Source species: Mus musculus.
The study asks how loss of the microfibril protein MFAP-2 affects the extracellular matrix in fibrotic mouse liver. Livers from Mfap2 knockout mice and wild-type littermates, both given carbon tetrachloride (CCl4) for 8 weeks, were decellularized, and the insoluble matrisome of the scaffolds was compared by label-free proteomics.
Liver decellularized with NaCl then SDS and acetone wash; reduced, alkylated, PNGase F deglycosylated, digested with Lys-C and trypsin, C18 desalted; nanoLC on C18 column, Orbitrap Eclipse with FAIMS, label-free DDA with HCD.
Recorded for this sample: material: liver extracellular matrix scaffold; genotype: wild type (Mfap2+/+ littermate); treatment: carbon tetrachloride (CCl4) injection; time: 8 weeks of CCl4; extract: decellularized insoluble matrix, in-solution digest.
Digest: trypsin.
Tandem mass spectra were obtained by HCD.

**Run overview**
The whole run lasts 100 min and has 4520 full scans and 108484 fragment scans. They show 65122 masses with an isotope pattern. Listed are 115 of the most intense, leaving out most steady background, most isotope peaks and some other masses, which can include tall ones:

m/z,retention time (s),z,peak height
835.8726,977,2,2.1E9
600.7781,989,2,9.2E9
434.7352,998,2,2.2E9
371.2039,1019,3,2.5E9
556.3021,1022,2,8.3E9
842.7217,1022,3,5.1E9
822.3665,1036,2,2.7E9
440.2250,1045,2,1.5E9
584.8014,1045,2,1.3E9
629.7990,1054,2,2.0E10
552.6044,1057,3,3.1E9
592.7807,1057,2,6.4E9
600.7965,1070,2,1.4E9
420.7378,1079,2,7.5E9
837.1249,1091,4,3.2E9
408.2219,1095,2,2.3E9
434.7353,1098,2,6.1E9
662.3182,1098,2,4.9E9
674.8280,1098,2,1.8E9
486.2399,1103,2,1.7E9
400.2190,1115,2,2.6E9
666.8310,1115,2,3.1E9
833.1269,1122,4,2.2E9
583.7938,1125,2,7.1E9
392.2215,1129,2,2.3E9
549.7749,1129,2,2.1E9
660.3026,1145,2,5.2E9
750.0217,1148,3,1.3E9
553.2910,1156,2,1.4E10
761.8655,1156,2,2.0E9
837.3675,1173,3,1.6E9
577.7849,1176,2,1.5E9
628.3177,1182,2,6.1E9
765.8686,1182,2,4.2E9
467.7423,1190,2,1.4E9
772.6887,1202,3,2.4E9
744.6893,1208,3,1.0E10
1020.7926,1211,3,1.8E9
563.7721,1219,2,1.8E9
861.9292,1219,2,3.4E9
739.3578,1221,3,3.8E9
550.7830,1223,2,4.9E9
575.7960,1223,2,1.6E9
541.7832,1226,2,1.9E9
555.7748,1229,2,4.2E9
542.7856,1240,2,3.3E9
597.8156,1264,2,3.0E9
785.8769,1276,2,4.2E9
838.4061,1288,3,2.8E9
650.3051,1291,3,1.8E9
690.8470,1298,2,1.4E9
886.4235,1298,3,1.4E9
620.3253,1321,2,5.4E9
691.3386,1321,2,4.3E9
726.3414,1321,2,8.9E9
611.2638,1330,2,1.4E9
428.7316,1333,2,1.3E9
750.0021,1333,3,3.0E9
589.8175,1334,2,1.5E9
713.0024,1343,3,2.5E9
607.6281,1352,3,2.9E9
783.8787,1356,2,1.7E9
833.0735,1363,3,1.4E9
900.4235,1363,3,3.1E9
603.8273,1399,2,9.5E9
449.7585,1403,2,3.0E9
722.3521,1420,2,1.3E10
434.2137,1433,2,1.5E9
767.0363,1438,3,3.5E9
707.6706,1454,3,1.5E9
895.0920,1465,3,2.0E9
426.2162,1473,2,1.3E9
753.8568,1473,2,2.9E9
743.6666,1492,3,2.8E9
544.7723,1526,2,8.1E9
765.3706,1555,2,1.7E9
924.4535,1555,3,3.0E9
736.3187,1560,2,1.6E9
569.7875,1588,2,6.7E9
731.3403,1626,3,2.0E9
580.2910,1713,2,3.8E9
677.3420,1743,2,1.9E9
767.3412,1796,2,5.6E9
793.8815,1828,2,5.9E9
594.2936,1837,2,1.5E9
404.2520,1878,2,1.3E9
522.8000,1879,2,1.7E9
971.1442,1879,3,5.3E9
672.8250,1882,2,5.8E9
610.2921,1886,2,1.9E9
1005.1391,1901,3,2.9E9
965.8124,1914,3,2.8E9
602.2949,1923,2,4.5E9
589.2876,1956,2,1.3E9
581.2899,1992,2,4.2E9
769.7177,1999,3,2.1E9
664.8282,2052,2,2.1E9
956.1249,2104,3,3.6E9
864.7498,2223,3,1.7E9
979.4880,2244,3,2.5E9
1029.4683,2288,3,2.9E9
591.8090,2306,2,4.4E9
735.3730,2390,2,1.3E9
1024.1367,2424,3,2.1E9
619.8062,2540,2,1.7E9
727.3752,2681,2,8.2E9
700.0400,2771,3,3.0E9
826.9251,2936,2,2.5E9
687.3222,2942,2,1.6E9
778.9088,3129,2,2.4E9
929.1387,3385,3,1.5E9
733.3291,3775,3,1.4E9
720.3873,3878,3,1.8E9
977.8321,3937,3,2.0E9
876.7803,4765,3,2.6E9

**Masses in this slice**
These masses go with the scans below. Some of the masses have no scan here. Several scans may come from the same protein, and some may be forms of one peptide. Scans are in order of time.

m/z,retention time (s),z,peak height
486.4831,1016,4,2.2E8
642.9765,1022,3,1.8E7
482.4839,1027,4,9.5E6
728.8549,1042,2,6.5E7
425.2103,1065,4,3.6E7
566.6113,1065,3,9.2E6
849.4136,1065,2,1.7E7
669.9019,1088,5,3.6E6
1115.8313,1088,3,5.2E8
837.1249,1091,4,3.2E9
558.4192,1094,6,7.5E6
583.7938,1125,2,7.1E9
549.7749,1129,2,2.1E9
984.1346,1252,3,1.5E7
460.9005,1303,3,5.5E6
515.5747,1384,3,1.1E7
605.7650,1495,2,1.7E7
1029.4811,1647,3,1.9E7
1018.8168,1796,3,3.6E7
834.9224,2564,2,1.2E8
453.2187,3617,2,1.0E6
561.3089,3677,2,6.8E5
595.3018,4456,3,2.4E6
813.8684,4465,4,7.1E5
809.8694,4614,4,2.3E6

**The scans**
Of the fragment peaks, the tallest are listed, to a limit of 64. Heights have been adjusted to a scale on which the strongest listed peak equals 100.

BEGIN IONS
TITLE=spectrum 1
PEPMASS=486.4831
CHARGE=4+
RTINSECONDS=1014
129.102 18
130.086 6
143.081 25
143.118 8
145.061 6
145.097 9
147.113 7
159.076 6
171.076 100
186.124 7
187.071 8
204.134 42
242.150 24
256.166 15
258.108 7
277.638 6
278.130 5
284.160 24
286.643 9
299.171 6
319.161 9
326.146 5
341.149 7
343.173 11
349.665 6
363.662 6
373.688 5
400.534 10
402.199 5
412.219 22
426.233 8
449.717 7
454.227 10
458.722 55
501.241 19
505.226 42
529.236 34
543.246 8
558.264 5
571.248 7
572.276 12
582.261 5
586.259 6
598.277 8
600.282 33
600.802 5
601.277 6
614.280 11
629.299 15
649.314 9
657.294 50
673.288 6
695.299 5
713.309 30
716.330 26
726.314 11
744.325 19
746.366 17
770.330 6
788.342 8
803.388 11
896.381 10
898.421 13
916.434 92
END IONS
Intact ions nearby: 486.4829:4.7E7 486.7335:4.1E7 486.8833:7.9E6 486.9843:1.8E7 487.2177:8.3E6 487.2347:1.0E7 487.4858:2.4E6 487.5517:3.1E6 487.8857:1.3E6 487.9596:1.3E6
Peaks accounted for: 147.113 = y1; 204.134 = y2; 319.161 = y3; 505.226 = y5; 746.366 = y7; 373.688 = y7 2+; 803.388 = y8; 402.199 = y8 2+; 916.434 = y9; 458.722 = y9 2+; 400.534 = y12 3+; 629.299 = y19 3+; 187.071 = b2; 343.173 = b3; 529.236 = b5; 657.294 = b7; 744.325 = b8; 129.102 = y1-H2O; 130.086 = y1-NH3; 186.124 = y2-H2O; 898.421 = y9-H2O; 449.717 = y9-H2O 2+; 326.146 = b3-NH3; 582.261 = b6-H2O; 726.314 = b8-H2O; 363.662 = b8-H2O 2+; 896.381 = b10-H2O; 159.076 = a2; 501.241 = a5; 716.330 = a8; 143.081 = int P(ox)G-CO; 145.061 = int GS; 171.076 = int P(ox)G; 242.150 = int P(ox)K; 258.108 = int GEA; 284.160 = int P(ox)GI; 299.171 = int GP(ox)K; 412.219 = int P(ox)GP(ox)K; 454.227 = int P(ox)GIP(ox)G
Proposed sequence: GERGEAGSP(ox)GIP(ox)GP(ox)KGEDGK
Conf.: 0.70
Source protein: Collagen alpha-1(III) chain (Col3a1, P08121), if the peptide is right

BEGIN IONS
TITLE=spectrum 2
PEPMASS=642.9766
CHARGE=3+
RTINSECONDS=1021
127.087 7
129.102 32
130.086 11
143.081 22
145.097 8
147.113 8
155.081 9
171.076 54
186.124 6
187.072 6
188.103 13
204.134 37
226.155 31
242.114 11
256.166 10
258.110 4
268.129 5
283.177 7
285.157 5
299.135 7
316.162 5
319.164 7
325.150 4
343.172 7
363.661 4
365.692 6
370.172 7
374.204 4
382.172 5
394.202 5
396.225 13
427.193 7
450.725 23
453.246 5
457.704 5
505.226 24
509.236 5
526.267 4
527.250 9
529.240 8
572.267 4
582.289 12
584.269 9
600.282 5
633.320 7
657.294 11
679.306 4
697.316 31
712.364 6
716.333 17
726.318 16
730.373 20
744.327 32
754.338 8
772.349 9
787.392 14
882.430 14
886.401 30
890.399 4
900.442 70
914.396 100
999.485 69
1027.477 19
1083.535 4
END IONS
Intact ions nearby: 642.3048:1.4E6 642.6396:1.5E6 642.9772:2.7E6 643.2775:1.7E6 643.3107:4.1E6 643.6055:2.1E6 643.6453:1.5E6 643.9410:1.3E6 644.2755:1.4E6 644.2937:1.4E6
Peaks accounted for: 147.113 = y1; 204.134 = y2; 319.164 = y3; 505.226 = y5; 633.320 = y6; 730.373 = y7; 365.692 = y7 2+; 787.392 = y8; 394.202 = y8 2+; 900.442 = y9; 450.725 = y9 2+; 187.072 = b2; 343.172 = b3; 529.240 = b5; 600.282 = b6; 657.294 = b7; 744.327 = b8; 914.396 = b10; 457.704 = b10 2+; 1027.477 = b11; 129.102 = y1-H2O; 130.086 = y1-NH3; 186.124 = y2-H2O; 712.364 = y7-H2O; 882.430 = y9-H2O; 726.318 = b8-H2O; 363.661 = b8-H2O 2+; 716.333 = a8; 886.401 = a10; 999.485 = a11; 127.087 = int GP-CO; 143.081 = int P(ox)G-CO; 155.081 = int GP; 171.076 = int P(ox)G; 226.155 = int PK; 258.110 = int GEA; 268.129 = int P(ox)GP; 283.177 = int GPK; 396.225 = int P(ox)GPK; 453.246 = int P(ox)GPKG; 527.250 = int PKGED; 582.289 = int P(ox)GPKGE; 584.269 = int PKGEDG
Proposed sequence: GERGEAGSP(ox)GIP(ox)GPKGEDGK
Conf.: 0.75
Source protein: Collagen alpha-1(III) chain (Col3a1, P08121), if the peptide is right

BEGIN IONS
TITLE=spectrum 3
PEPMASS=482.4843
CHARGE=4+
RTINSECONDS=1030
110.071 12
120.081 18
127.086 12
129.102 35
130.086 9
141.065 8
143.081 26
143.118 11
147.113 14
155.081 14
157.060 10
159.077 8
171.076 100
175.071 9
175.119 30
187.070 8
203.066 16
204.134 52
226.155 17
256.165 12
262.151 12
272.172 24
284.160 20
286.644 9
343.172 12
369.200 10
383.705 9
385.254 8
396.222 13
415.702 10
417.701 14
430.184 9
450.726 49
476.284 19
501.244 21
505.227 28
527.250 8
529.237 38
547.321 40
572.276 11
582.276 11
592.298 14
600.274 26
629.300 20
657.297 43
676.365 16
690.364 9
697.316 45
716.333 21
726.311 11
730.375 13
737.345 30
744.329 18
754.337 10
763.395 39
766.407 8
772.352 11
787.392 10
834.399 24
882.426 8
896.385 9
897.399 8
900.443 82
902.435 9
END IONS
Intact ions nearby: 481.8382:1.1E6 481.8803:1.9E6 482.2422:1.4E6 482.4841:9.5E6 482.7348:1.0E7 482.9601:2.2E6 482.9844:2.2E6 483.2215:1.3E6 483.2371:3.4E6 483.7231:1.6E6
Peaks accounted for: 147.113 = y1; 204.134 = y2; 505.227 = y5; 730.375 = y7; 787.392 = y8; 900.443 = y9; 450.726 = y9 2+; 592.298 = y12 2+; 187.070 = b2; 343.172 = b3; 529.237 = b5; 600.274 = b6; 657.297 = b7; 744.329 = b8; 129.102 = y1-H2O; 130.086 = y1-NH3; 882.426 = y9-H2O; 726.311 = b8-H2O; 896.385 = b10-H2O; 159.077 = a2; 501.244 = a5; 572.276 = a6; 629.300 = a7; 716.333 = a8; 284.160 = int P(ox)GI; 396.222 = int P(ox)GPK; 527.250 = int PKGED
Proposed sequence: GERGEAGSP(ox)GIP(ox)GPKGEDGK
Conf.: 0.70
Source protein: Collagen alpha-1(III) chain (Col3a1, P08121), if the peptide is right

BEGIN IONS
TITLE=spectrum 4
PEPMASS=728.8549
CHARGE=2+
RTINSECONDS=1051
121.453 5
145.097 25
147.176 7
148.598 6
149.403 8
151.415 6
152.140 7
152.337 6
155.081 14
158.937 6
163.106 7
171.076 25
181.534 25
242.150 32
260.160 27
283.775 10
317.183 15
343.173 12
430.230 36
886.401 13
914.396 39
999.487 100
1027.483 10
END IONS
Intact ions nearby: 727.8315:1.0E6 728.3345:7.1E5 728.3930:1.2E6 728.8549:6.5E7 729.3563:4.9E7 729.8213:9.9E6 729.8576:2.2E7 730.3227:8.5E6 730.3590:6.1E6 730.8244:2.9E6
Peaks accounted for: 260.160 = y2; 317.183 = y3; 430.230 = y4; 343.173 = b3; 914.396 = b10; 1027.483 = b11; 242.150 = y2-H2O; 886.401 = a10; 999.487 = a11
Proposed sequence: GERGEAGSP(ox)GIP(ox)GP(ox)K
Conf.: 0.35
Source protein: Collagen alpha-1(III) chain (Col3a1, P08121), if the peptide is right

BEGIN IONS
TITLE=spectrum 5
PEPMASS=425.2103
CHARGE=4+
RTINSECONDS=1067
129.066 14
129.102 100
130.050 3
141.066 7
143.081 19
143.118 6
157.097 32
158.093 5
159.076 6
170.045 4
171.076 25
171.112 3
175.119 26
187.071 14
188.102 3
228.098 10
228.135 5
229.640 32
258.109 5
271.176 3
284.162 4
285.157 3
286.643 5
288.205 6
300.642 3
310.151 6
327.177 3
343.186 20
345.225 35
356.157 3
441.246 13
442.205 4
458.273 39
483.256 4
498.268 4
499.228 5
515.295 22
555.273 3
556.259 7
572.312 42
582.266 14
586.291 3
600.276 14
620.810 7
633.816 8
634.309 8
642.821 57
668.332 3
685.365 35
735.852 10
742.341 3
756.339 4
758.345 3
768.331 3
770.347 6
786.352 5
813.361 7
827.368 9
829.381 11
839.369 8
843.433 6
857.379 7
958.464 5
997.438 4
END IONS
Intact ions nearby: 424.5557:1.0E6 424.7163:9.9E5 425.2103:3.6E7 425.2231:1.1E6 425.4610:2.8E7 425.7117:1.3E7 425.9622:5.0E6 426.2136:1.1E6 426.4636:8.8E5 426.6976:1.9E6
Peaks accounted for: 175.119 = y1; 288.205 = y2; 345.225 = y3; 458.273 = y4; 229.640 = y4 2+; 515.295 = y5; 572.312 = y6; 685.365 = y7; 343.186 = y7 2+; 843.433 = y9; 958.464 = y10; 586.291 = y12 2+; 642.821 = y13 2+; 735.852 = y15 2+; 157.097 = b2; 228.135 = b3; 285.157 = b4; 158.093 = y1-NH3; 271.176 = y2-NH3; 441.246 = y4-NH3; 498.268 = y5-NH3; 668.332 = y7-NH3; 633.816 = y13-H2O 2+; 634.309 = y13-NH3 2+; 129.102 = a2; 129.066 = int AG; 141.066 = int GT-H2O; 143.081 = int P(ox)G-CO; 143.118 = int VA-CO; 159.076 = int GT; 171.076 = int P(ox)G; 171.112 = int VA; 187.071 = int GE; 228.098 = int P(ox)GG; 258.109 = int AGE; 284.162 = int P(ox)GI; 327.177 = int P(ox)GR; 442.205 = int P(ox)GRD; 499.228 = int P(ox)GRDG; 600.276 = int P(ox)GRDGT
Proposed sequence: GVAGEP(ox)GRDGTP(ox)GGP(ox)GIR
Conf.: 0.90
Source protein: Collagen alpha-1(III) chain (Col3a1, P08121)

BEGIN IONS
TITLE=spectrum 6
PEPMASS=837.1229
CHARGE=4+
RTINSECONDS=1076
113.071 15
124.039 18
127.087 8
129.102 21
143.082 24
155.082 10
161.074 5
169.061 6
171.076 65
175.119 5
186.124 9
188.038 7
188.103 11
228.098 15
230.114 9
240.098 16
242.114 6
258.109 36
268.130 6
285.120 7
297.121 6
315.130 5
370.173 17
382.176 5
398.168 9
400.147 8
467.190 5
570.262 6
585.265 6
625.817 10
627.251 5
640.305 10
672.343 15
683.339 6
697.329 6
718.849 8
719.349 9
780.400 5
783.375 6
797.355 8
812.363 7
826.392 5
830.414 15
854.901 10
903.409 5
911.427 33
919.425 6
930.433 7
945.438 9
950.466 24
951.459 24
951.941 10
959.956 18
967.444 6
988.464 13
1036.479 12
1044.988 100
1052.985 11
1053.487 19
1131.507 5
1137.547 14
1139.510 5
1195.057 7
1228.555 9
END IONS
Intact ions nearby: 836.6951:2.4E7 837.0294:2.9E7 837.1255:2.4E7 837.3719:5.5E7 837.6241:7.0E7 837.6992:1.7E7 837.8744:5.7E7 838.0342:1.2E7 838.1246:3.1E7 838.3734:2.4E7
Peaks accounted for: 175.119 = y1; 780.400 = y8; 950.466 = y10; 625.817 = y13 2+; 718.849 = y15 2+; 826.392 = y17 2+; 854.901 = y18 2+; 911.427 = y19 2+; 959.956 = y20 2+; 640.305 = y20 3+; 988.464 = y21 2+; 1044.988 = y22 2+; 1137.547 = y24 2+; 1195.057 = y25 2+; 967.444 = y31 3+; 1036.479 = y22-NH3 2+; 161.074 = a2; 228.098 = int P(ox)GG; 240.098 = int P(ox)GS-H2O; 242.114 = int GPS; 258.109 = int P(ox)GS; 268.130 = int P(ox)GP; 285.120 = int P(ox)GN; 297.121 = int QGE-H2O; 315.130 = int QGE; 398.168 = int P(ox)GGP(ox)G; 400.147 = int P(ox)GND; 585.265 = int P(ox)GNDGK; 719.349 = y15 2+ iso1
Proposed sequence: GMP(ox)GSP(ox)GGP(ox)GNDGKP(ox)GPP(ox)GSQGESGRP(ox)GPP(ox)GPSGPR
Conf.: 0.25
Source protein: Collagen alpha-1(III) chain (Col3a1, P08121), if the peptide is right

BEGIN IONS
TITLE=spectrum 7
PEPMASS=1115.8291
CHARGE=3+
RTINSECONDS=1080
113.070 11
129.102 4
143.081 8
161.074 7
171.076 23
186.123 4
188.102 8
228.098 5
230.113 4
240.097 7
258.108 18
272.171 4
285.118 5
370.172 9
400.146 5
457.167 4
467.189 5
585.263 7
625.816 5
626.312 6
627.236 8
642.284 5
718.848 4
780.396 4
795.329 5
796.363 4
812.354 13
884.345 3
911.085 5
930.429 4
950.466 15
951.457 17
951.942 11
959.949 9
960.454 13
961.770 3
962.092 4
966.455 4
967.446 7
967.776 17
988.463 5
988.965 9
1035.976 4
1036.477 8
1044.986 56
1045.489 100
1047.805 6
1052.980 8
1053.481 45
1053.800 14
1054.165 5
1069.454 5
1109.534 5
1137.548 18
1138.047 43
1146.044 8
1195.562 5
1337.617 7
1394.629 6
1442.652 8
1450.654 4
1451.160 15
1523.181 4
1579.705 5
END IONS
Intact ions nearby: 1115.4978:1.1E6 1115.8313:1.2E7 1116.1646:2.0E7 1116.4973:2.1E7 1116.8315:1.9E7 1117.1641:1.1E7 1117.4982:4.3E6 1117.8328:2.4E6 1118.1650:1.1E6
Peaks accounted for: 272.171 = y2; 780.396 = y8; 950.466 = y10; 625.816 = y13 2+; 718.848 = y15 2+; 959.949 = y20 2+; 988.463 = y21 2+; 1044.986 = y22 2+; 1137.548 = y24 2+; 1442.652 = y31 2+; 1047.805 = y34 3+; 1035.976 = y22-H2O 2+; 1036.477 = y22-NH3 2+; 228.098 = int P(ox)GG; 240.097 = int P(ox)GS-H2O; 258.108 = int P(ox)GS; 960.454 = y20 2+ iso1; 988.965 = y21 2+ iso1; 1045.489 = y22 2+ iso1; 1138.047 = y24 2+ iso1
Proposed sequence: GM(ox)P(ox)GSP(ox)GGPGNDGKP(ox)GPP(ox)GSQGESGRP(ox)GPP(ox)GPSGPR
Conf.: 0.20
Competing matches: GMP(ox)GSP(ox)GGP(ox)GNDGKP(ox)GP(ox)PGSQGESGRP(ox)GPP(ox)GPSGPR 0.15
The site of the modification is ambiguous.
Source protein: Collagen alpha-1(III) chain (Col3a1, P08121), if the peptide is right

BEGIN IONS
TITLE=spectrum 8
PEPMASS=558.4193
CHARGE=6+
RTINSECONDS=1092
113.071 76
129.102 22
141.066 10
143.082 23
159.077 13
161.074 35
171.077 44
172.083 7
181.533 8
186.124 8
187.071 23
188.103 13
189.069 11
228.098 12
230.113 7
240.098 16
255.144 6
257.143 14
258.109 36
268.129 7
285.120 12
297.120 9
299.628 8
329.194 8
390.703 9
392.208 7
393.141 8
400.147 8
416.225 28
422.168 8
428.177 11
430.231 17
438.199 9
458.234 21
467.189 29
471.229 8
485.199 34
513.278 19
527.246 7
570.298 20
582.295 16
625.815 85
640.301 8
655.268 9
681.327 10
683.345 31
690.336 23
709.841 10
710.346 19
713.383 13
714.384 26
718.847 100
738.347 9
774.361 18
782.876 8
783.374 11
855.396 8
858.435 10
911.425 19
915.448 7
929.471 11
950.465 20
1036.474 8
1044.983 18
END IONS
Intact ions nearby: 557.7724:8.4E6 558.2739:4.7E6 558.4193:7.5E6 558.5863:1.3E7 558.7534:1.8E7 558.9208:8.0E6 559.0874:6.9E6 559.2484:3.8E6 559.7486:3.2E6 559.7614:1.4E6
Peaks accounted for: 329.194 = y3; 416.225 = y4; 513.278 = y5; 257.143 = y5 2+; 570.298 = y6; 683.345 = y7; 390.703 = y8 2+; 950.465 = y10; 582.295 = y12 2+; 625.815 = y13 2+; 690.336 = y14 2+; 718.847 = y15 2+; 782.876 = y16 2+; 911.425 = y19 2+; 640.301 = y20 3+; 1044.983 = y22 2+; 189.069 = b2; 255.144 = y2-NH3; 681.327 = y14-H2O 2+; 709.841 = y15-H2O 2+; 774.361 = y16-NH3 2+; 1036.474 = y22-NH3 2+; 161.074 = a2; 143.082 = int P(ox)G-CO; 159.077 = int GE-CO; 171.077 = int P(ox)G; 186.124 = int GK; 187.071 = int GE; 228.098 = int P(ox)GG; 240.098 = int P(ox)GS-H2O; 258.109 = int P(ox)GS; 268.129 = int P(ox)GP; 285.120 = int P(ox)GN; 400.147 = int P(ox)GND; 428.177 = int P(ox)GSP(ox)G; 438.199 = int P(ox)GPP(ox)G; 485.199 = int P(ox)GSP(ox)GG; 783.374 = y16 2+ iso1
Proposed sequence: GMP(ox)GSP(ox)GGP(ox)GNDGKP(ox)GPP(ox)GSQGESGRP(ox)GPP(ox)GPSGPR
Conf.: 0.40
Source protein: Collagen alpha-1(III) chain (Col3a1, P08121), if the peptide is right

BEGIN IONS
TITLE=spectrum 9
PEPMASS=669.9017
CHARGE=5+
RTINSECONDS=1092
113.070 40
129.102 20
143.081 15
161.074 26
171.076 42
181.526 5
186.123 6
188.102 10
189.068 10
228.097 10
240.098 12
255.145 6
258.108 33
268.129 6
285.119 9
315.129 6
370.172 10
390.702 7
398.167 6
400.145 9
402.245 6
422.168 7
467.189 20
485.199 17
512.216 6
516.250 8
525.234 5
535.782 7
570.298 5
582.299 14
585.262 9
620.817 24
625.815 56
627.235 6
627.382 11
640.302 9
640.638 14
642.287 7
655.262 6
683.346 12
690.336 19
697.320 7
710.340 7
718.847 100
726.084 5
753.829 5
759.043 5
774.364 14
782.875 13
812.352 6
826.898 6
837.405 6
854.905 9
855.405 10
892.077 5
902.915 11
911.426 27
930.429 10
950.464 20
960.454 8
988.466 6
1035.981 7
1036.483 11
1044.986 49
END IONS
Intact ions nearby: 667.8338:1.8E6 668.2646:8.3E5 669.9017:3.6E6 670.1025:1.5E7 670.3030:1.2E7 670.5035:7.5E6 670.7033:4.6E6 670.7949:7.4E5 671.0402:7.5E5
Peaks accounted for: 570.298 = y6; 683.346 = y7; 390.702 = y8 2+; 950.464 = y10; 582.299 = y12 2+; 625.815 = y13 2+; 690.336 = y14 2+; 718.847 = y15 2+; 782.875 = y16 2+; 854.905 = y18 2+; 911.426 = y19 2+; 640.302 = y20 3+; 988.466 = y21 2+; 1044.986 = y22 2+; 189.068 = b2; 255.145 = y2-NH3; 774.364 = y16-NH3 2+; 902.915 = y19-NH3 2+; 1035.981 = y22-H2O 2+; 161.074 = a2; 143.081 = int P(ox)G-CO; 171.076 = int P(ox)G; 186.123 = int GK; 228.097 = int P(ox)GG; 240.098 = int P(ox)GS-H2O; 258.108 = int P(ox)GS; 268.129 = int P(ox)GP; 285.119 = int P(ox)GN; 315.129 = int QGE; 398.167 = int P(ox)GGP(ox)G; 400.145 = int P(ox)GND; 485.199 = int P(ox)GSP(ox)GG; 585.262 = int P(ox)GNDGK; 640.638 = y20 3+ iso1; 855.405 = y18 2+ iso1; 1036.483 = y22-H2O 2+ iso1
Proposed sequence: GMP(ox)GSP(ox)GGP(ox)GNDGKP(ox)GPP(ox)GSQGESGRP(ox)GPP(ox)GPSGPR
Conf.: 0.40
Source protein: Collagen alpha-1(III) chain (Col3a1, P08121), if the peptide is right

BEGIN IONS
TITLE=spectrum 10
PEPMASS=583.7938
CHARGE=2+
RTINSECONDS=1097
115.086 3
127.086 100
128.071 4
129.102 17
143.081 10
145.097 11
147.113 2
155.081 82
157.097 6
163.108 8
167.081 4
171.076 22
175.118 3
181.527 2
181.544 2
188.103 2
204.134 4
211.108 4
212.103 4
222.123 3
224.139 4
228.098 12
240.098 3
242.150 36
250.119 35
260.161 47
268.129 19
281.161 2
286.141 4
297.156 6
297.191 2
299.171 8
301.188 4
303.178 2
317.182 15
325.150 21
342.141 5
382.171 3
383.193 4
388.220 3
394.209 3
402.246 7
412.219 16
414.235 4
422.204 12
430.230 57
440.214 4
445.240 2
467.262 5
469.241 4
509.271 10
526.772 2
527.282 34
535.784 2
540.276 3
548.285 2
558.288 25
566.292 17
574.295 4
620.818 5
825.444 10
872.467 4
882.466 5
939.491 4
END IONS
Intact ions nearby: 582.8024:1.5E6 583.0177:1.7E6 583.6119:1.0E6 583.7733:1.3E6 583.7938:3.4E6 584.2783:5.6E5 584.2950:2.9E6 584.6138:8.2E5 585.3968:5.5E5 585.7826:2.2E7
Peaks accounted for: 147.113 = y1; 204.134 = y2; 388.220 = y4; 445.240 = y5; 558.288 = y6; 825.444 = y9; 882.466 = y10; 939.491 = y11; 526.772 = y12 2+; 228.098 = b3; 342.141 = b5; 129.102 = y1-H2O
Proposed sequence: GGP(ox)GGPGLP(ox)GP(ox)AGK
Conf.: 0.40
Source protein: Collagen alpha-1(III) chain (Col3a1, P08121), if the peptide is right

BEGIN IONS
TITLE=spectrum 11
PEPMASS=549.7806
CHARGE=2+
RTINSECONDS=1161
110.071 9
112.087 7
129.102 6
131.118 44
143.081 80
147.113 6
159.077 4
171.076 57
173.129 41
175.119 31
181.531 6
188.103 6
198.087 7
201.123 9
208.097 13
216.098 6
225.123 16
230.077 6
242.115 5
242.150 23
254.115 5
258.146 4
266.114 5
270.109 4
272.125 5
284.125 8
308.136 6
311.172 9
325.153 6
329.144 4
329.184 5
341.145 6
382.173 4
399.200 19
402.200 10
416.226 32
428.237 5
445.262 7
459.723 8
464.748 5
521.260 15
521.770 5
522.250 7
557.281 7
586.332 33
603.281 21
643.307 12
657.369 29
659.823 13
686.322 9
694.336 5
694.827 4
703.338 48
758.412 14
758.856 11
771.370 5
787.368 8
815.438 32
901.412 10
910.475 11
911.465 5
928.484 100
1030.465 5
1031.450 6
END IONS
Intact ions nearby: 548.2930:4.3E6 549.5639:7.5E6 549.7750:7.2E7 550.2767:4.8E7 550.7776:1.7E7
Peaks accounted for: 175.119 = y1; 416.226 = y4; 586.332 = y6; 657.369 = y7; 329.184 = y7 2+; 758.412 = y8; 815.438 = y9; 928.484 = y10; 464.748 = y10 2+; 171.076 = b2; 284.125 = b3; 341.145 = b4; 399.200 = y4-NH3; 910.475 = y10-H2O; 911.465 = y10-NH3; 266.114 = b3-H2O; 143.081 = a2; 159.077 = int GT; 242.115 = int P(ox)GA; 242.150 = int AGI; 254.115 = int P(ox)GT-H2O; 272.125 = int P(ox)GT; 112.087 = imm. R-NH3
Proposed sequence: GP(ox)P(ox)GTAGIP(ox)GAR
Conf.: 0.75
Source protein: Collagen alpha-1(III) chain (Col3a1, P08121), if the peptide is right

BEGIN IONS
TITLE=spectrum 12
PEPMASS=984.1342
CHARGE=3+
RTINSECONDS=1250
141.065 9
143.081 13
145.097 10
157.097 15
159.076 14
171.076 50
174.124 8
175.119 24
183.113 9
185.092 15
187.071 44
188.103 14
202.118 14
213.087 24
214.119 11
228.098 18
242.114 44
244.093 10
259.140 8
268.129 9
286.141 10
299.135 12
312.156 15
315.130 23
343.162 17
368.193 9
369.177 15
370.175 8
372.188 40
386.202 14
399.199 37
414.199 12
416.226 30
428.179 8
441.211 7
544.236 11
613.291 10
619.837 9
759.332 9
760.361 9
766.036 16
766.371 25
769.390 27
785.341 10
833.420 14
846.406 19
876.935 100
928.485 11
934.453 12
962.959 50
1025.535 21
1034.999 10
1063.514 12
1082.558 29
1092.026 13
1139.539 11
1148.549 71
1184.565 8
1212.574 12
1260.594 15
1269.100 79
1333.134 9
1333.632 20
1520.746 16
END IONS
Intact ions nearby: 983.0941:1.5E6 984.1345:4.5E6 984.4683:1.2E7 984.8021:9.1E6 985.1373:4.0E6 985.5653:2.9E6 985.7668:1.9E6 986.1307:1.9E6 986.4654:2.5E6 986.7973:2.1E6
Peaks accounted for: none made
Proposed sequence: no peptide assigned

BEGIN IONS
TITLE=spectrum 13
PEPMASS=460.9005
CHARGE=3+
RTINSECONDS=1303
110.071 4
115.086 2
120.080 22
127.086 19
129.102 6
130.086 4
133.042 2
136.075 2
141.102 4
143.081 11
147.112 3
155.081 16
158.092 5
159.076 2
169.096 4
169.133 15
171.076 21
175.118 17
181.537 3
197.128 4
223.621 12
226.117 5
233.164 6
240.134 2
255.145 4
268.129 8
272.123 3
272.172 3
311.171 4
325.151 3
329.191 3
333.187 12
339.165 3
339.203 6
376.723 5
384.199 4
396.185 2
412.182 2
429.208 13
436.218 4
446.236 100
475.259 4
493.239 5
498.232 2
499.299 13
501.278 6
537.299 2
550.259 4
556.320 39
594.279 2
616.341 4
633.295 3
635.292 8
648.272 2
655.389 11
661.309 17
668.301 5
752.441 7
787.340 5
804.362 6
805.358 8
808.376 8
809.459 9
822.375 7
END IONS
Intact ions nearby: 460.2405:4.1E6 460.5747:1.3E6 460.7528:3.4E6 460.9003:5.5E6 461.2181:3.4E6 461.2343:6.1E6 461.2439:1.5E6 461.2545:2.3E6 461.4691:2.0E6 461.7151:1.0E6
Peaks accounted for: 175.118 = y1; 333.187 = y3; 446.236 = y4; 223.621 = y4 2+; 616.341 = y6; 155.081 = b2; 268.129 = b3; 325.151 = b4; 493.239 = b6; 550.259 = b7; 822.375 = b10; 158.092 = y1-NH3; 429.208 = y4-NH3; 436.218 = y9-NH3 2+; 633.295 = b8-H2O; 804.362 = b10-H2O; 127.086 = a2; 240.134 = a3; 141.102 = int PA-CO; 143.081 = int P(ox)G-CO; 159.076 = int GT; 169.096 = int PA; 171.076 = int P(ox)G; 226.117 = int GPA; 272.123 = int P(ox)GT; 339.165 = int P(ox)GPA; 396.185 = int P(ox)GPAG; 498.232 = int PAGTNG
Proposed sequence: GPP(ox)GPAGTNGIP(ox)GTR
Conf.: 0.70
Competing matches: GP(ox)PGPAGTNGIP(ox)GTR 0.05
The site of the modification is ambiguous.
Source protein: Collagen alpha-1(III) chain (Col3a1, P08121), if the peptide is right

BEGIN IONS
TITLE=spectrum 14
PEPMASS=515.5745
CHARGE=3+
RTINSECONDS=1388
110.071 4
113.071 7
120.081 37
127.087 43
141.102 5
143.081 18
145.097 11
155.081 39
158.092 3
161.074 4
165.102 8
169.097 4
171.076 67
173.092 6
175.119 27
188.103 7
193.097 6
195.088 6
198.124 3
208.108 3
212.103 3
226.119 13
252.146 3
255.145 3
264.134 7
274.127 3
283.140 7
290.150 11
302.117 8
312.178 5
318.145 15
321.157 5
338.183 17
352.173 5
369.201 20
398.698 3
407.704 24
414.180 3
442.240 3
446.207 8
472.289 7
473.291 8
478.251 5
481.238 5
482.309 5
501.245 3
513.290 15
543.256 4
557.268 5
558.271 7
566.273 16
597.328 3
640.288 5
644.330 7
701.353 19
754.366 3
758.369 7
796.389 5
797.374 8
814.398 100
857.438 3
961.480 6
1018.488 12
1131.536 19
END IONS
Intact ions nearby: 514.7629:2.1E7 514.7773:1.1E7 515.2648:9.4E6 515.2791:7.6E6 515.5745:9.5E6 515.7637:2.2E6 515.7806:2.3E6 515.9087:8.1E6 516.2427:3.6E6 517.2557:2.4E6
Peaks accounted for: 175.119 = y1; 312.178 = y2; 369.201 = y3; 644.330 = y5; 701.353 = y6; 814.398 = y7; 407.704 = y7 2+; 481.238 = y8 2+; 1018.488 = y9; 1131.536 = y10; 566.273 = y10 2+; 155.081 = b2; 226.119 = b3; 283.140 = b4; 414.180 = b5; 158.092 = y1-NH3; 352.173 = y3-NH3; 797.374 = y7-NH3; 208.108 = b3-H2O; 127.087 = a2; 198.124 = a3; 255.145 = a4; 141.102 = int PA-CO; 143.081 = int P(ox)G-CO; 169.097 = int PA; 171.076 = int P(ox)G; 195.088 = int GH; 302.117 = int GMP(ox); 318.145 = int P(ox)GF; 446.207 = int P(ox)GM(ox)K; 640.288 = int P(ox)GM(ox)KGH; 110.071 = imm. H; 120.081 = imm. F
Proposed sequence: GPAGMP(ox)GFP(ox)GM(ox)KGHR
Conf.: 0.90
Source protein: Collagen alpha-1(III) chain (Col3a1, P08121)

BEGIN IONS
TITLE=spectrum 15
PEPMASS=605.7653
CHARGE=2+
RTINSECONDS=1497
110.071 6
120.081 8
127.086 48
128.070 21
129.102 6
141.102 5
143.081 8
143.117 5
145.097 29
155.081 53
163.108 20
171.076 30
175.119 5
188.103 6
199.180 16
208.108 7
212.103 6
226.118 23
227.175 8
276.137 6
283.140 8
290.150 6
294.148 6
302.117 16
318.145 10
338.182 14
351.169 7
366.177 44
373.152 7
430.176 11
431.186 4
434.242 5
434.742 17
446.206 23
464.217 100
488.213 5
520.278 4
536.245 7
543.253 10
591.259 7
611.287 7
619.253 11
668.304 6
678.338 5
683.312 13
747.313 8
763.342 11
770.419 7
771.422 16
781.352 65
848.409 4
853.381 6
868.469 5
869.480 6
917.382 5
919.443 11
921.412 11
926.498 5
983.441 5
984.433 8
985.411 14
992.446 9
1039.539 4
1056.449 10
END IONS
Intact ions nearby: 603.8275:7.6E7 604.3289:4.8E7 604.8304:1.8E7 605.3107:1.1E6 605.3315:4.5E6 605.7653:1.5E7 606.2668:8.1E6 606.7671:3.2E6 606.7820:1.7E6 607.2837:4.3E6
Against scan 14, the neutral mass is about 334.19 Da lighter. Shared peaks include that scan's b2, b3 and b4.
Peaks accounted for: 294.148 = y2; 351.169 = y3; 464.217 = y4; 611.287 = y5; 668.304 = y6; 781.352 = y7; 985.411 = y9; 1056.449 = y10; 155.081 = b2; 226.118 = b3; 283.140 = b4; 430.176 = b5; 747.313 = b8; 917.382 = b10; 129.102 = y1-H2O; 276.137 = y2-H2O; 446.206 = y4-H2O; 921.412 = y9-CH4SO; 992.446 = y10-CH4SO; 208.108 = b3-H2O; 366.177 = b5-CH4SO; 536.245 = b7-CH4SO; 683.312 = b8-CH4SO; 853.381 = b10-CH4SO; 127.086 = a2; 143.081 = int P(ox)G-CO; 171.076 = int P(ox)G; 318.145 = int P(ox)GF; 373.152 = int PAGM(ox); 488.213 = int P(ox)GFP(ox)G; 120.081 = imm. F
Proposed sequence: GPAGM(ox)P(ox)GFP(ox)GM(ox)K
Conf.: 0.75
Source protein: Collagen alpha-1(III) chain (Col3a1, P08121), if the peptide is right

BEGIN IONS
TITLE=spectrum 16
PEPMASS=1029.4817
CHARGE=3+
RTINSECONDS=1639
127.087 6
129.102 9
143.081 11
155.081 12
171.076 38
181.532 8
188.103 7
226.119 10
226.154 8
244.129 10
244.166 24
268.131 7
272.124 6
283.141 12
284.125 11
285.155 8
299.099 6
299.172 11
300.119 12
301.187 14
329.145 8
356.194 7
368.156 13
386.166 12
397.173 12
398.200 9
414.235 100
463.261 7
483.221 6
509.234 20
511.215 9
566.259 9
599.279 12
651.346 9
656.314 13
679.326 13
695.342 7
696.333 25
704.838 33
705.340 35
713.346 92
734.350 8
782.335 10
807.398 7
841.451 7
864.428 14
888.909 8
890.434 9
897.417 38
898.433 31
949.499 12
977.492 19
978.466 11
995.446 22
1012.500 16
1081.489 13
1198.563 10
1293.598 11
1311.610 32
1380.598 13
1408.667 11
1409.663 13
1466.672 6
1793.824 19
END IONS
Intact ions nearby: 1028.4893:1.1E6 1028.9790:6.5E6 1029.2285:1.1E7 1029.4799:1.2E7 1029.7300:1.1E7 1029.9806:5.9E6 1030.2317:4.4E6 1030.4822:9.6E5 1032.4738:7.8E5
Peaks accounted for: 244.166 = y2; 301.187 = y3; 414.235 = y4; 713.346 = y7; 841.451 = y8; 1012.500 = y10; 1198.563 = y12; 1311.610 = y13; 656.314 = y13 2+; 1408.667 = y14; 704.838 = y14 2+; 1793.824 = y19; 897.417 = y19 2+; 995.446 = b11; 1293.598 = b14; 129.102 = y1-H2O; 226.154 = y2-H2O; 695.342 = y7-H2O; 696.333 = y7-NH3; 888.909 = y19-NH3 2+; 299.099 = b4-H2O; 127.087 = int GP-CO; 143.081 = int GP(ox)-CO; 155.081 = int GP; 171.076 = int GP(ox); 226.119 = int PQ; 268.131 = int P(ox)GP; 272.124 = int P(ox)GT; 283.141 = int GPQ; 284.125 = int GP(ox)P(ox); 299.172 = int QGL; 300.119 = int P(ox)GE; 329.145 = int P(ox)GTG; 356.194 = int GLQG; 386.166 = int P(ox)GTGG; 397.173 = int PP(ox)GE; 483.221 = int P(ox)GTGGP; 509.234 = int P(ox)P(ox)GPQ; 511.215 = int PP(ox)GEN; 566.259 = int P(ox)P(ox)GPQG; 599.279 = int P(ox)GENGK; 705.340 = y14 2+ iso1; 1409.663 = y14 iso1
Proposed sequence: GDSGP(ox)P(ox)GPQGLQGIP(ox)GTGGPP(ox)GENGKP(ox)GEP(ox)GPK
Conf.: 0.20
Competing matches: GDSGPP(ox)GP(ox)QGLQGIP(ox)GTGGPP(ox)GENGKP(ox)GEP(ox)GPK 0.20
The site of the modification is ambiguous.
Source protein: Collagen alpha-1(III) chain (Col3a1, P08121), if the peptide is right

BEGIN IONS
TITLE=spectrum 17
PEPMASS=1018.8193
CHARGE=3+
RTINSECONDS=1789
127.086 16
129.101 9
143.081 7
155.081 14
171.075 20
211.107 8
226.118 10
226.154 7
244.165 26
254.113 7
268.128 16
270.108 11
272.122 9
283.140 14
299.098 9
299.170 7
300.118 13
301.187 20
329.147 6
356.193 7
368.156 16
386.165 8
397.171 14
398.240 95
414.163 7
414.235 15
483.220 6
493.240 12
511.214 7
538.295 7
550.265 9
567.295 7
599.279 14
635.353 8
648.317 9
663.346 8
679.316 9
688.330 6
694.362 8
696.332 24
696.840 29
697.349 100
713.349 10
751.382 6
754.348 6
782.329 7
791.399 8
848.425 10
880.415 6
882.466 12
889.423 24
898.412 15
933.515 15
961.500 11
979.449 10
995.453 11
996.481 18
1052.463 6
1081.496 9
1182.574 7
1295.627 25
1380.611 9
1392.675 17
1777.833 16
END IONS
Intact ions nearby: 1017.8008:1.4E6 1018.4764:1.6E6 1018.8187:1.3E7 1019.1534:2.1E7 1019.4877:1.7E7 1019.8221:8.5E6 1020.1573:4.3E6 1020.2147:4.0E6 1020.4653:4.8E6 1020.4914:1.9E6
Peaks accounted for: 244.165 = y2; 301.187 = y3; 398.240 = y4; 697.349 = y7; 882.466 = y9; 1182.574 = y12; 1295.627 = y13; 648.317 = y13 2+; 1392.675 = y14; 696.840 = y14 2+; 1777.833 = y19; 889.423 = y19 2+; 414.163 = b5; 979.449 = b11; 129.101 = y1-H2O; 226.154 = y2-H2O; 688.330 = y14-NH3 2+; 880.415 = y19-H2O 2+; 299.098 = b4-H2O; 386.165 = a5; 127.086 = int GP-CO; 143.081 = int P(ox)G-CO; 155.081 = int GP; 171.075 = int P(ox)G; 211.107 = int PP(ox); 226.118 = int PQ; 254.113 = int P(ox)GT-H2O; 268.128 = int GPP(ox); 272.122 = int P(ox)GT; 283.140 = int GPQ; 299.170 = int QGL; 300.118 = int P(ox)GE; 329.147 = int P(ox)GTG; 356.193 = int GLQG; 397.171 = int PP(ox)GE; 483.220 = int P(ox)GTGGP; 493.240 = int PP(ox)GPQ; 511.214 = int PP(ox)GEN; 550.265 = int PP(ox)GPQG; 599.279 = int P(ox)GENGK
Proposed sequence: GDSGPP(ox)GPQGLQGIP(ox)GTGGPP(ox)GENGKP(ox)GEPGPK
Conf.: 0.30
Source protein: Collagen alpha-1(III) chain (Col3a1, P08121), if the peptide is right

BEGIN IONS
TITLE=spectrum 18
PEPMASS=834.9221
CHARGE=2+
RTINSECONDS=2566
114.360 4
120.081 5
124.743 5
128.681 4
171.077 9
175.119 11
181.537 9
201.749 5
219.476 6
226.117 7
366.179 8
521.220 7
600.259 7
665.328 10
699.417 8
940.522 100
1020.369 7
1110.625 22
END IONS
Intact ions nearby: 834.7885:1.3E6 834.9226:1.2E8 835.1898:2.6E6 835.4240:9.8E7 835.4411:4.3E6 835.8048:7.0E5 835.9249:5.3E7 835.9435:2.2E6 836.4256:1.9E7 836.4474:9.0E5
Peaks accounted for: 175.119 = y1; 699.417 = y7; 940.522 = y10; 1110.625 = y12; 665.328 = b8-CH4SO; 171.077 = int P(ox)G; 226.117 = int GPA
Proposed sequence: GEM(ox)GPAGIP(ox)GAP(ox)GLIGAR
Conf.: 0.20
Competing matches: GEMGP(ox)AGIP(ox)GAP(ox)GLIGAR 0.15
The site of the modification is ambiguous.
Source protein: Collagen alpha-1(III) chain (Col3a1, P08121), if the peptide is right

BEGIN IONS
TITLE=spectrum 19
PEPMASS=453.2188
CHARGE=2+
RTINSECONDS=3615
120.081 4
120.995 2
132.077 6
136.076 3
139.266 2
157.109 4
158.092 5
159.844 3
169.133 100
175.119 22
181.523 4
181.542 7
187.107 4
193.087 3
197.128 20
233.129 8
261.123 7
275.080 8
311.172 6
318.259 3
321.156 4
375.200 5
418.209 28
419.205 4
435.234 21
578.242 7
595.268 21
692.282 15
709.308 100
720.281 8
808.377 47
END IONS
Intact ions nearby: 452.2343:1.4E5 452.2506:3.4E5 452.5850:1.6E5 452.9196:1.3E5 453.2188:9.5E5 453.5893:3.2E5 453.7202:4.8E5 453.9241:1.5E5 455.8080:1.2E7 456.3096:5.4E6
Peaks accounted for: 175.119 = y1; 435.234 = y3; 595.268 = y4; 709.308 = y5; 808.377 = y6; 197.128 = b2; 311.172 = b3; 157.109 = y1-H2O; 158.092 = y1-NH3; 321.156 = y2-NH3; 418.209 = y3-NH3; 578.242 = y4-NH3; 692.282 = y5-NH3; 169.133 = a2; 233.129 = int PY-CO; 261.123 = int PY; 275.080 = int NC(cam); 136.076 = imm. Y
Proposed sequence: PVNC(cam)PYR
Conf.: 0.99
Source protein: Catalase (Cat, P24270)

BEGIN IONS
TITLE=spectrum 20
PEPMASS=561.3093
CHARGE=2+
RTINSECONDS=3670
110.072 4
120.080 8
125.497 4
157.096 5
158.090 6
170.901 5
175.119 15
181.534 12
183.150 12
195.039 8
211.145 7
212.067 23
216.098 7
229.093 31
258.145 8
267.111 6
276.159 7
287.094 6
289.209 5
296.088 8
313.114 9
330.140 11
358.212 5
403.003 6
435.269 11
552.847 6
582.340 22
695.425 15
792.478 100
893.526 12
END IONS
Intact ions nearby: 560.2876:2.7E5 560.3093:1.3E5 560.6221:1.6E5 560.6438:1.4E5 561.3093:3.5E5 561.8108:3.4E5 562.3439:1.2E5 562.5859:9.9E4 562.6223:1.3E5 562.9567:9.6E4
Peaks accounted for: 175.119 = y1; 435.269 = y3; 582.340 = y4; 695.425 = y5; 792.478 = y6; 893.526 = y7; 229.093 = b2; 330.140 = b3; 158.090 = y1-NH3; 212.067 = b2-NH3; 313.114 = b3-NH3; 183.150 = int PI-CO; 211.145 = int PI; 216.098 = int NT; 358.212 = int PIF; 120.080 = imm. F
Proposed sequence: NNTPIFFIR
Conf.: 0.99
Source protein: Catalase (Cat, P24270)

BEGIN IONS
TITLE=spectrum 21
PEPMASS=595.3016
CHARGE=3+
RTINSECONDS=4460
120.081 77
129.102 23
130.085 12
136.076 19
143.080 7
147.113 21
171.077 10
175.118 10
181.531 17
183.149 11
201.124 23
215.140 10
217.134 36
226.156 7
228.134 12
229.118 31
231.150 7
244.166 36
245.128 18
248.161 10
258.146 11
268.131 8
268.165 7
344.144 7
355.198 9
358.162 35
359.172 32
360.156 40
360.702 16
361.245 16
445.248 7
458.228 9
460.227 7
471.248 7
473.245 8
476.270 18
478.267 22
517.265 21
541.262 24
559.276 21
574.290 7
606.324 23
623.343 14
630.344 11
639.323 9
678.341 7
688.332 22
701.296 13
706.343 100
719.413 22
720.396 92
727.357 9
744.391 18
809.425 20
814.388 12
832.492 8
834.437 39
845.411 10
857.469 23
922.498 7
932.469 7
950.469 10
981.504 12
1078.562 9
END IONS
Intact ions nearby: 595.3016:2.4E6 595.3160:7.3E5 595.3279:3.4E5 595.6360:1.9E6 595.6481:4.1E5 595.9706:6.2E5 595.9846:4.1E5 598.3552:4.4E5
Peaks accounted for: 147.113 = y1; 248.161 = y2; 361.245 = y3; 476.270 = y4; 623.343 = y5; 720.396 = y6; 360.702 = y6 2+; 834.437 = y7; 981.504 = y8; 1078.562 = y9; 258.146 = b2; 458.228 = b4; 559.276 = b5; 706.343 = b6; 950.469 = b8; 129.102 = y1-H2O; 130.085 = y1-NH3; 541.262 = b5-H2O; 688.332 = b6-H2O; 201.124 = int DL-CO; 215.140 = int LT; 217.134 = int FP-CO; 229.118 = int DL; 245.128 = int FP; 359.172 = int PFN; 360.156 = int PFD; 473.245 = int PFDL; 574.290 = int PFDLT; 120.081 = imm. F
Proposed sequence: KEAETFPFNPFDLTK
Conf.: 0.99
Source protein: Catalase (Cat, P24270)

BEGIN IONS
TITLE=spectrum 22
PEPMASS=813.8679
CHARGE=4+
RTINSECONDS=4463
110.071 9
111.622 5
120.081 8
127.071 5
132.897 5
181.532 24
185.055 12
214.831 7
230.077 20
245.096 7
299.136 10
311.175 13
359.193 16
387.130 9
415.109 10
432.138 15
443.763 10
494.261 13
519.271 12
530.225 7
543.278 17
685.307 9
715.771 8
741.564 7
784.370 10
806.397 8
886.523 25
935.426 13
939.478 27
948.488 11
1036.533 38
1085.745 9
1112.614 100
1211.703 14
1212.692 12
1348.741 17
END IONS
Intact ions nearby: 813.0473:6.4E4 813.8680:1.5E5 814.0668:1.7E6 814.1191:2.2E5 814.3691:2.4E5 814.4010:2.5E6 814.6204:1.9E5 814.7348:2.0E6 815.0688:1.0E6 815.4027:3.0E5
Peaks accounted for: 359.193 = y3; 543.278 = y5; 939.478 = y9; 1036.533 = y10; 311.175 = b3; 935.426 = b8; 299.136 = int PSN; 494.261 = int PPGIE; 120.081 = imm. F
Proposed sequence: NPVNYFAEVEQM(ox)AFDPSNM(ox)PPGIEPSPDK
Conf.: 0.90
Source protein: Catalase (Cat, P24270)

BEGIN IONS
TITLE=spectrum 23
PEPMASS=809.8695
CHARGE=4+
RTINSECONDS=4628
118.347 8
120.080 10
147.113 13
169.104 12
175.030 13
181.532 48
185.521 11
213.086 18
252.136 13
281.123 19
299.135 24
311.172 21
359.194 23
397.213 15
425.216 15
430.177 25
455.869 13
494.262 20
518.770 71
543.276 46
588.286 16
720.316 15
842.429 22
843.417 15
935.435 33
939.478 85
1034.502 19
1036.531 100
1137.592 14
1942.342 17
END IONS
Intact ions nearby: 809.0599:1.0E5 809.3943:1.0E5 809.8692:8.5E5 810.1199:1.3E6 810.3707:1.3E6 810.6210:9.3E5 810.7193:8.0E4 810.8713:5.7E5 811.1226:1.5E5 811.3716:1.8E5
Compared with scan 22, the neutral mass is about 15.99 Da lighter. Shared peaks include scan 22's b3, b8, y3, y5, y9 and y10.
Peaks accounted for: 147.113 = y1; 359.194 = y3; 543.276 = y5; 842.429 = y8; 939.478 = y9; 1036.531 = y10; 518.770 = y10 2+; 311.172 = b3; 425.216 = b4; 588.286 = b5; 935.435 = b8; 1034.502 = b9; 213.086 = int DP; 252.136 = int PPG; 281.123 = int PSN-H2O; 299.135 = int PSN; 430.177 = int PSNM; 494.262 = int PPGIE; 120.080 = imm. F
Proposed sequence: NPVNYFAEVEQM(ox)AFDPSNMPPGIEPSPDK
Conf.: 0.50
Competing matches: NPVNYFAEVEQMAFDPSNM(ox)PPGIEPSPDK 0.40
The site of the modification is ambiguous.
Source protein: Catalase (Cat, P24270)

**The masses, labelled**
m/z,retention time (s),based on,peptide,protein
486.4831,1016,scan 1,GERGEAGSP(ox)GIP(ox)GP(ox)KGEDGK (uncertain),"Col3a1, if the peptide is right"
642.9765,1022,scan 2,GERGEAGSP(ox)GIP(ox)GPKGEDGK (uncertain),"Col3a1, if the peptide is right"
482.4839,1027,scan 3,GERGEAGSP(ox)GIP(ox)GPKGEDGK (uncertain),"Col3a1, if the peptide is right"
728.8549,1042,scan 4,GERGEAGSP(ox)GIP(ox)GP(ox)K (only a guess),"Col3a1, if the peptide is right"
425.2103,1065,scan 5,GVAGEP(ox)GRDGTP(ox)GGP(ox)GIR,Col3a1
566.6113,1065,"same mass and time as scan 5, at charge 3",GVAGEP(ox)GRDGTP(ox)GGP(ox)GIR,Col3a1
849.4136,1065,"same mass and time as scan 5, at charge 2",GVAGEP(ox)GRDGTP(ox)GGP(ox)GIR,Col3a1
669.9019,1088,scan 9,GMP(ox)GSP(ox)GGP(ox)GNDGKP(ox)GPP(ox)GSQGESGRP(ox)GPP(ox)GPSGPR (only a guess),"Col3a1, if the peptide is right"
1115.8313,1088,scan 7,GM(ox)P(ox)GSP(ox)GGPGNDGKP(ox)GPP(ox)GSQGESGRP(ox)GPP(ox)GPSGPR (only a guess),"Col3a1, if the peptide is right"
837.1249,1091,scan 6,GMP(ox)GSP(ox)GGP(ox)GNDGKP(ox)GPP(ox)GSQGESGRP(ox)GPP(ox)GPSGPR (only a guess),"Col3a1, if the peptide is right"
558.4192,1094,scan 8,GMP(ox)GSP(ox)GGP(ox)GNDGKP(ox)GPP(ox)GSQGESGRP(ox)GPP(ox)GPSGPR (only a guess),"Col3a1, if the peptide is right"
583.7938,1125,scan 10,GGP(ox)GGPGLP(ox)GP(ox)AGK (only a guess),"Col3a1, if the peptide is right"
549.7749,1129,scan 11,GP(ox)P(ox)GTAGIP(ox)GAR (uncertain),"Col3a1, if the peptide is right"
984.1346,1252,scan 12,no label,-
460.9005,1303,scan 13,GPP(ox)GPAGTNGIP(ox)GTR (uncertain),"Col3a1, if the peptide is right"
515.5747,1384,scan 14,GPAGMP(ox)GFP(ox)GM(ox)KGHR,Col3a1
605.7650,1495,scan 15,GPAGM(ox)P(ox)GFP(ox)GM(ox)K (uncertain),"Col3a1, if the peptide is right"
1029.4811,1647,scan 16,GDSGP(ox)P(ox)GPQGLQGIP(ox)GTGGPP(ox)GENGKP(ox)GEP(ox)GPK (only a guess),"Col3a1, if the peptide is right"
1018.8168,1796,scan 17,GDSGPP(ox)GPQGLQGIP(ox)GTGGPP(ox)GENGKP(ox)GEPGPK (only a guess),"Col3a1, if the peptide is right"
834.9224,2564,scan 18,GEM(ox)GPAGIP(ox)GAP(ox)GLIGAR (only a guess),"Col3a1, if the peptide is right"
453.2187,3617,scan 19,PVNC(cam)PYR,Cat
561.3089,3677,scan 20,NNTPIFFIR,Cat
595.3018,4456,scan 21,KEAETFPFNPFDLTK,Cat
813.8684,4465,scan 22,NPVNYFAEVEQM(ox)AFDPSNM(ox)PPGIEPSPDK,Cat
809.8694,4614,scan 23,NPVNYFAEVEQM(ox)AFDPSNMPPGIEPSPDK (site uncertain),Cat

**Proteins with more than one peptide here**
- Scans 5 and 14: 2 peptides of Collagen alpha-1(III) chain (Col3a1, P08121). These scans cover residues 251-265 and 518-535 of its 1464 residues. Scans 1, 2, 3, 4, 6, 7, 8, 9, 10, 11, 13, 15, 16, 17 and 18 may belong here too.
- Scans 19, 20, 21, 22 and 23: 4 peptides of Catalase (Cat, P24270). These scans cover residues 148-156, 287-301, 321-349 and 374-380 of its 527 residues.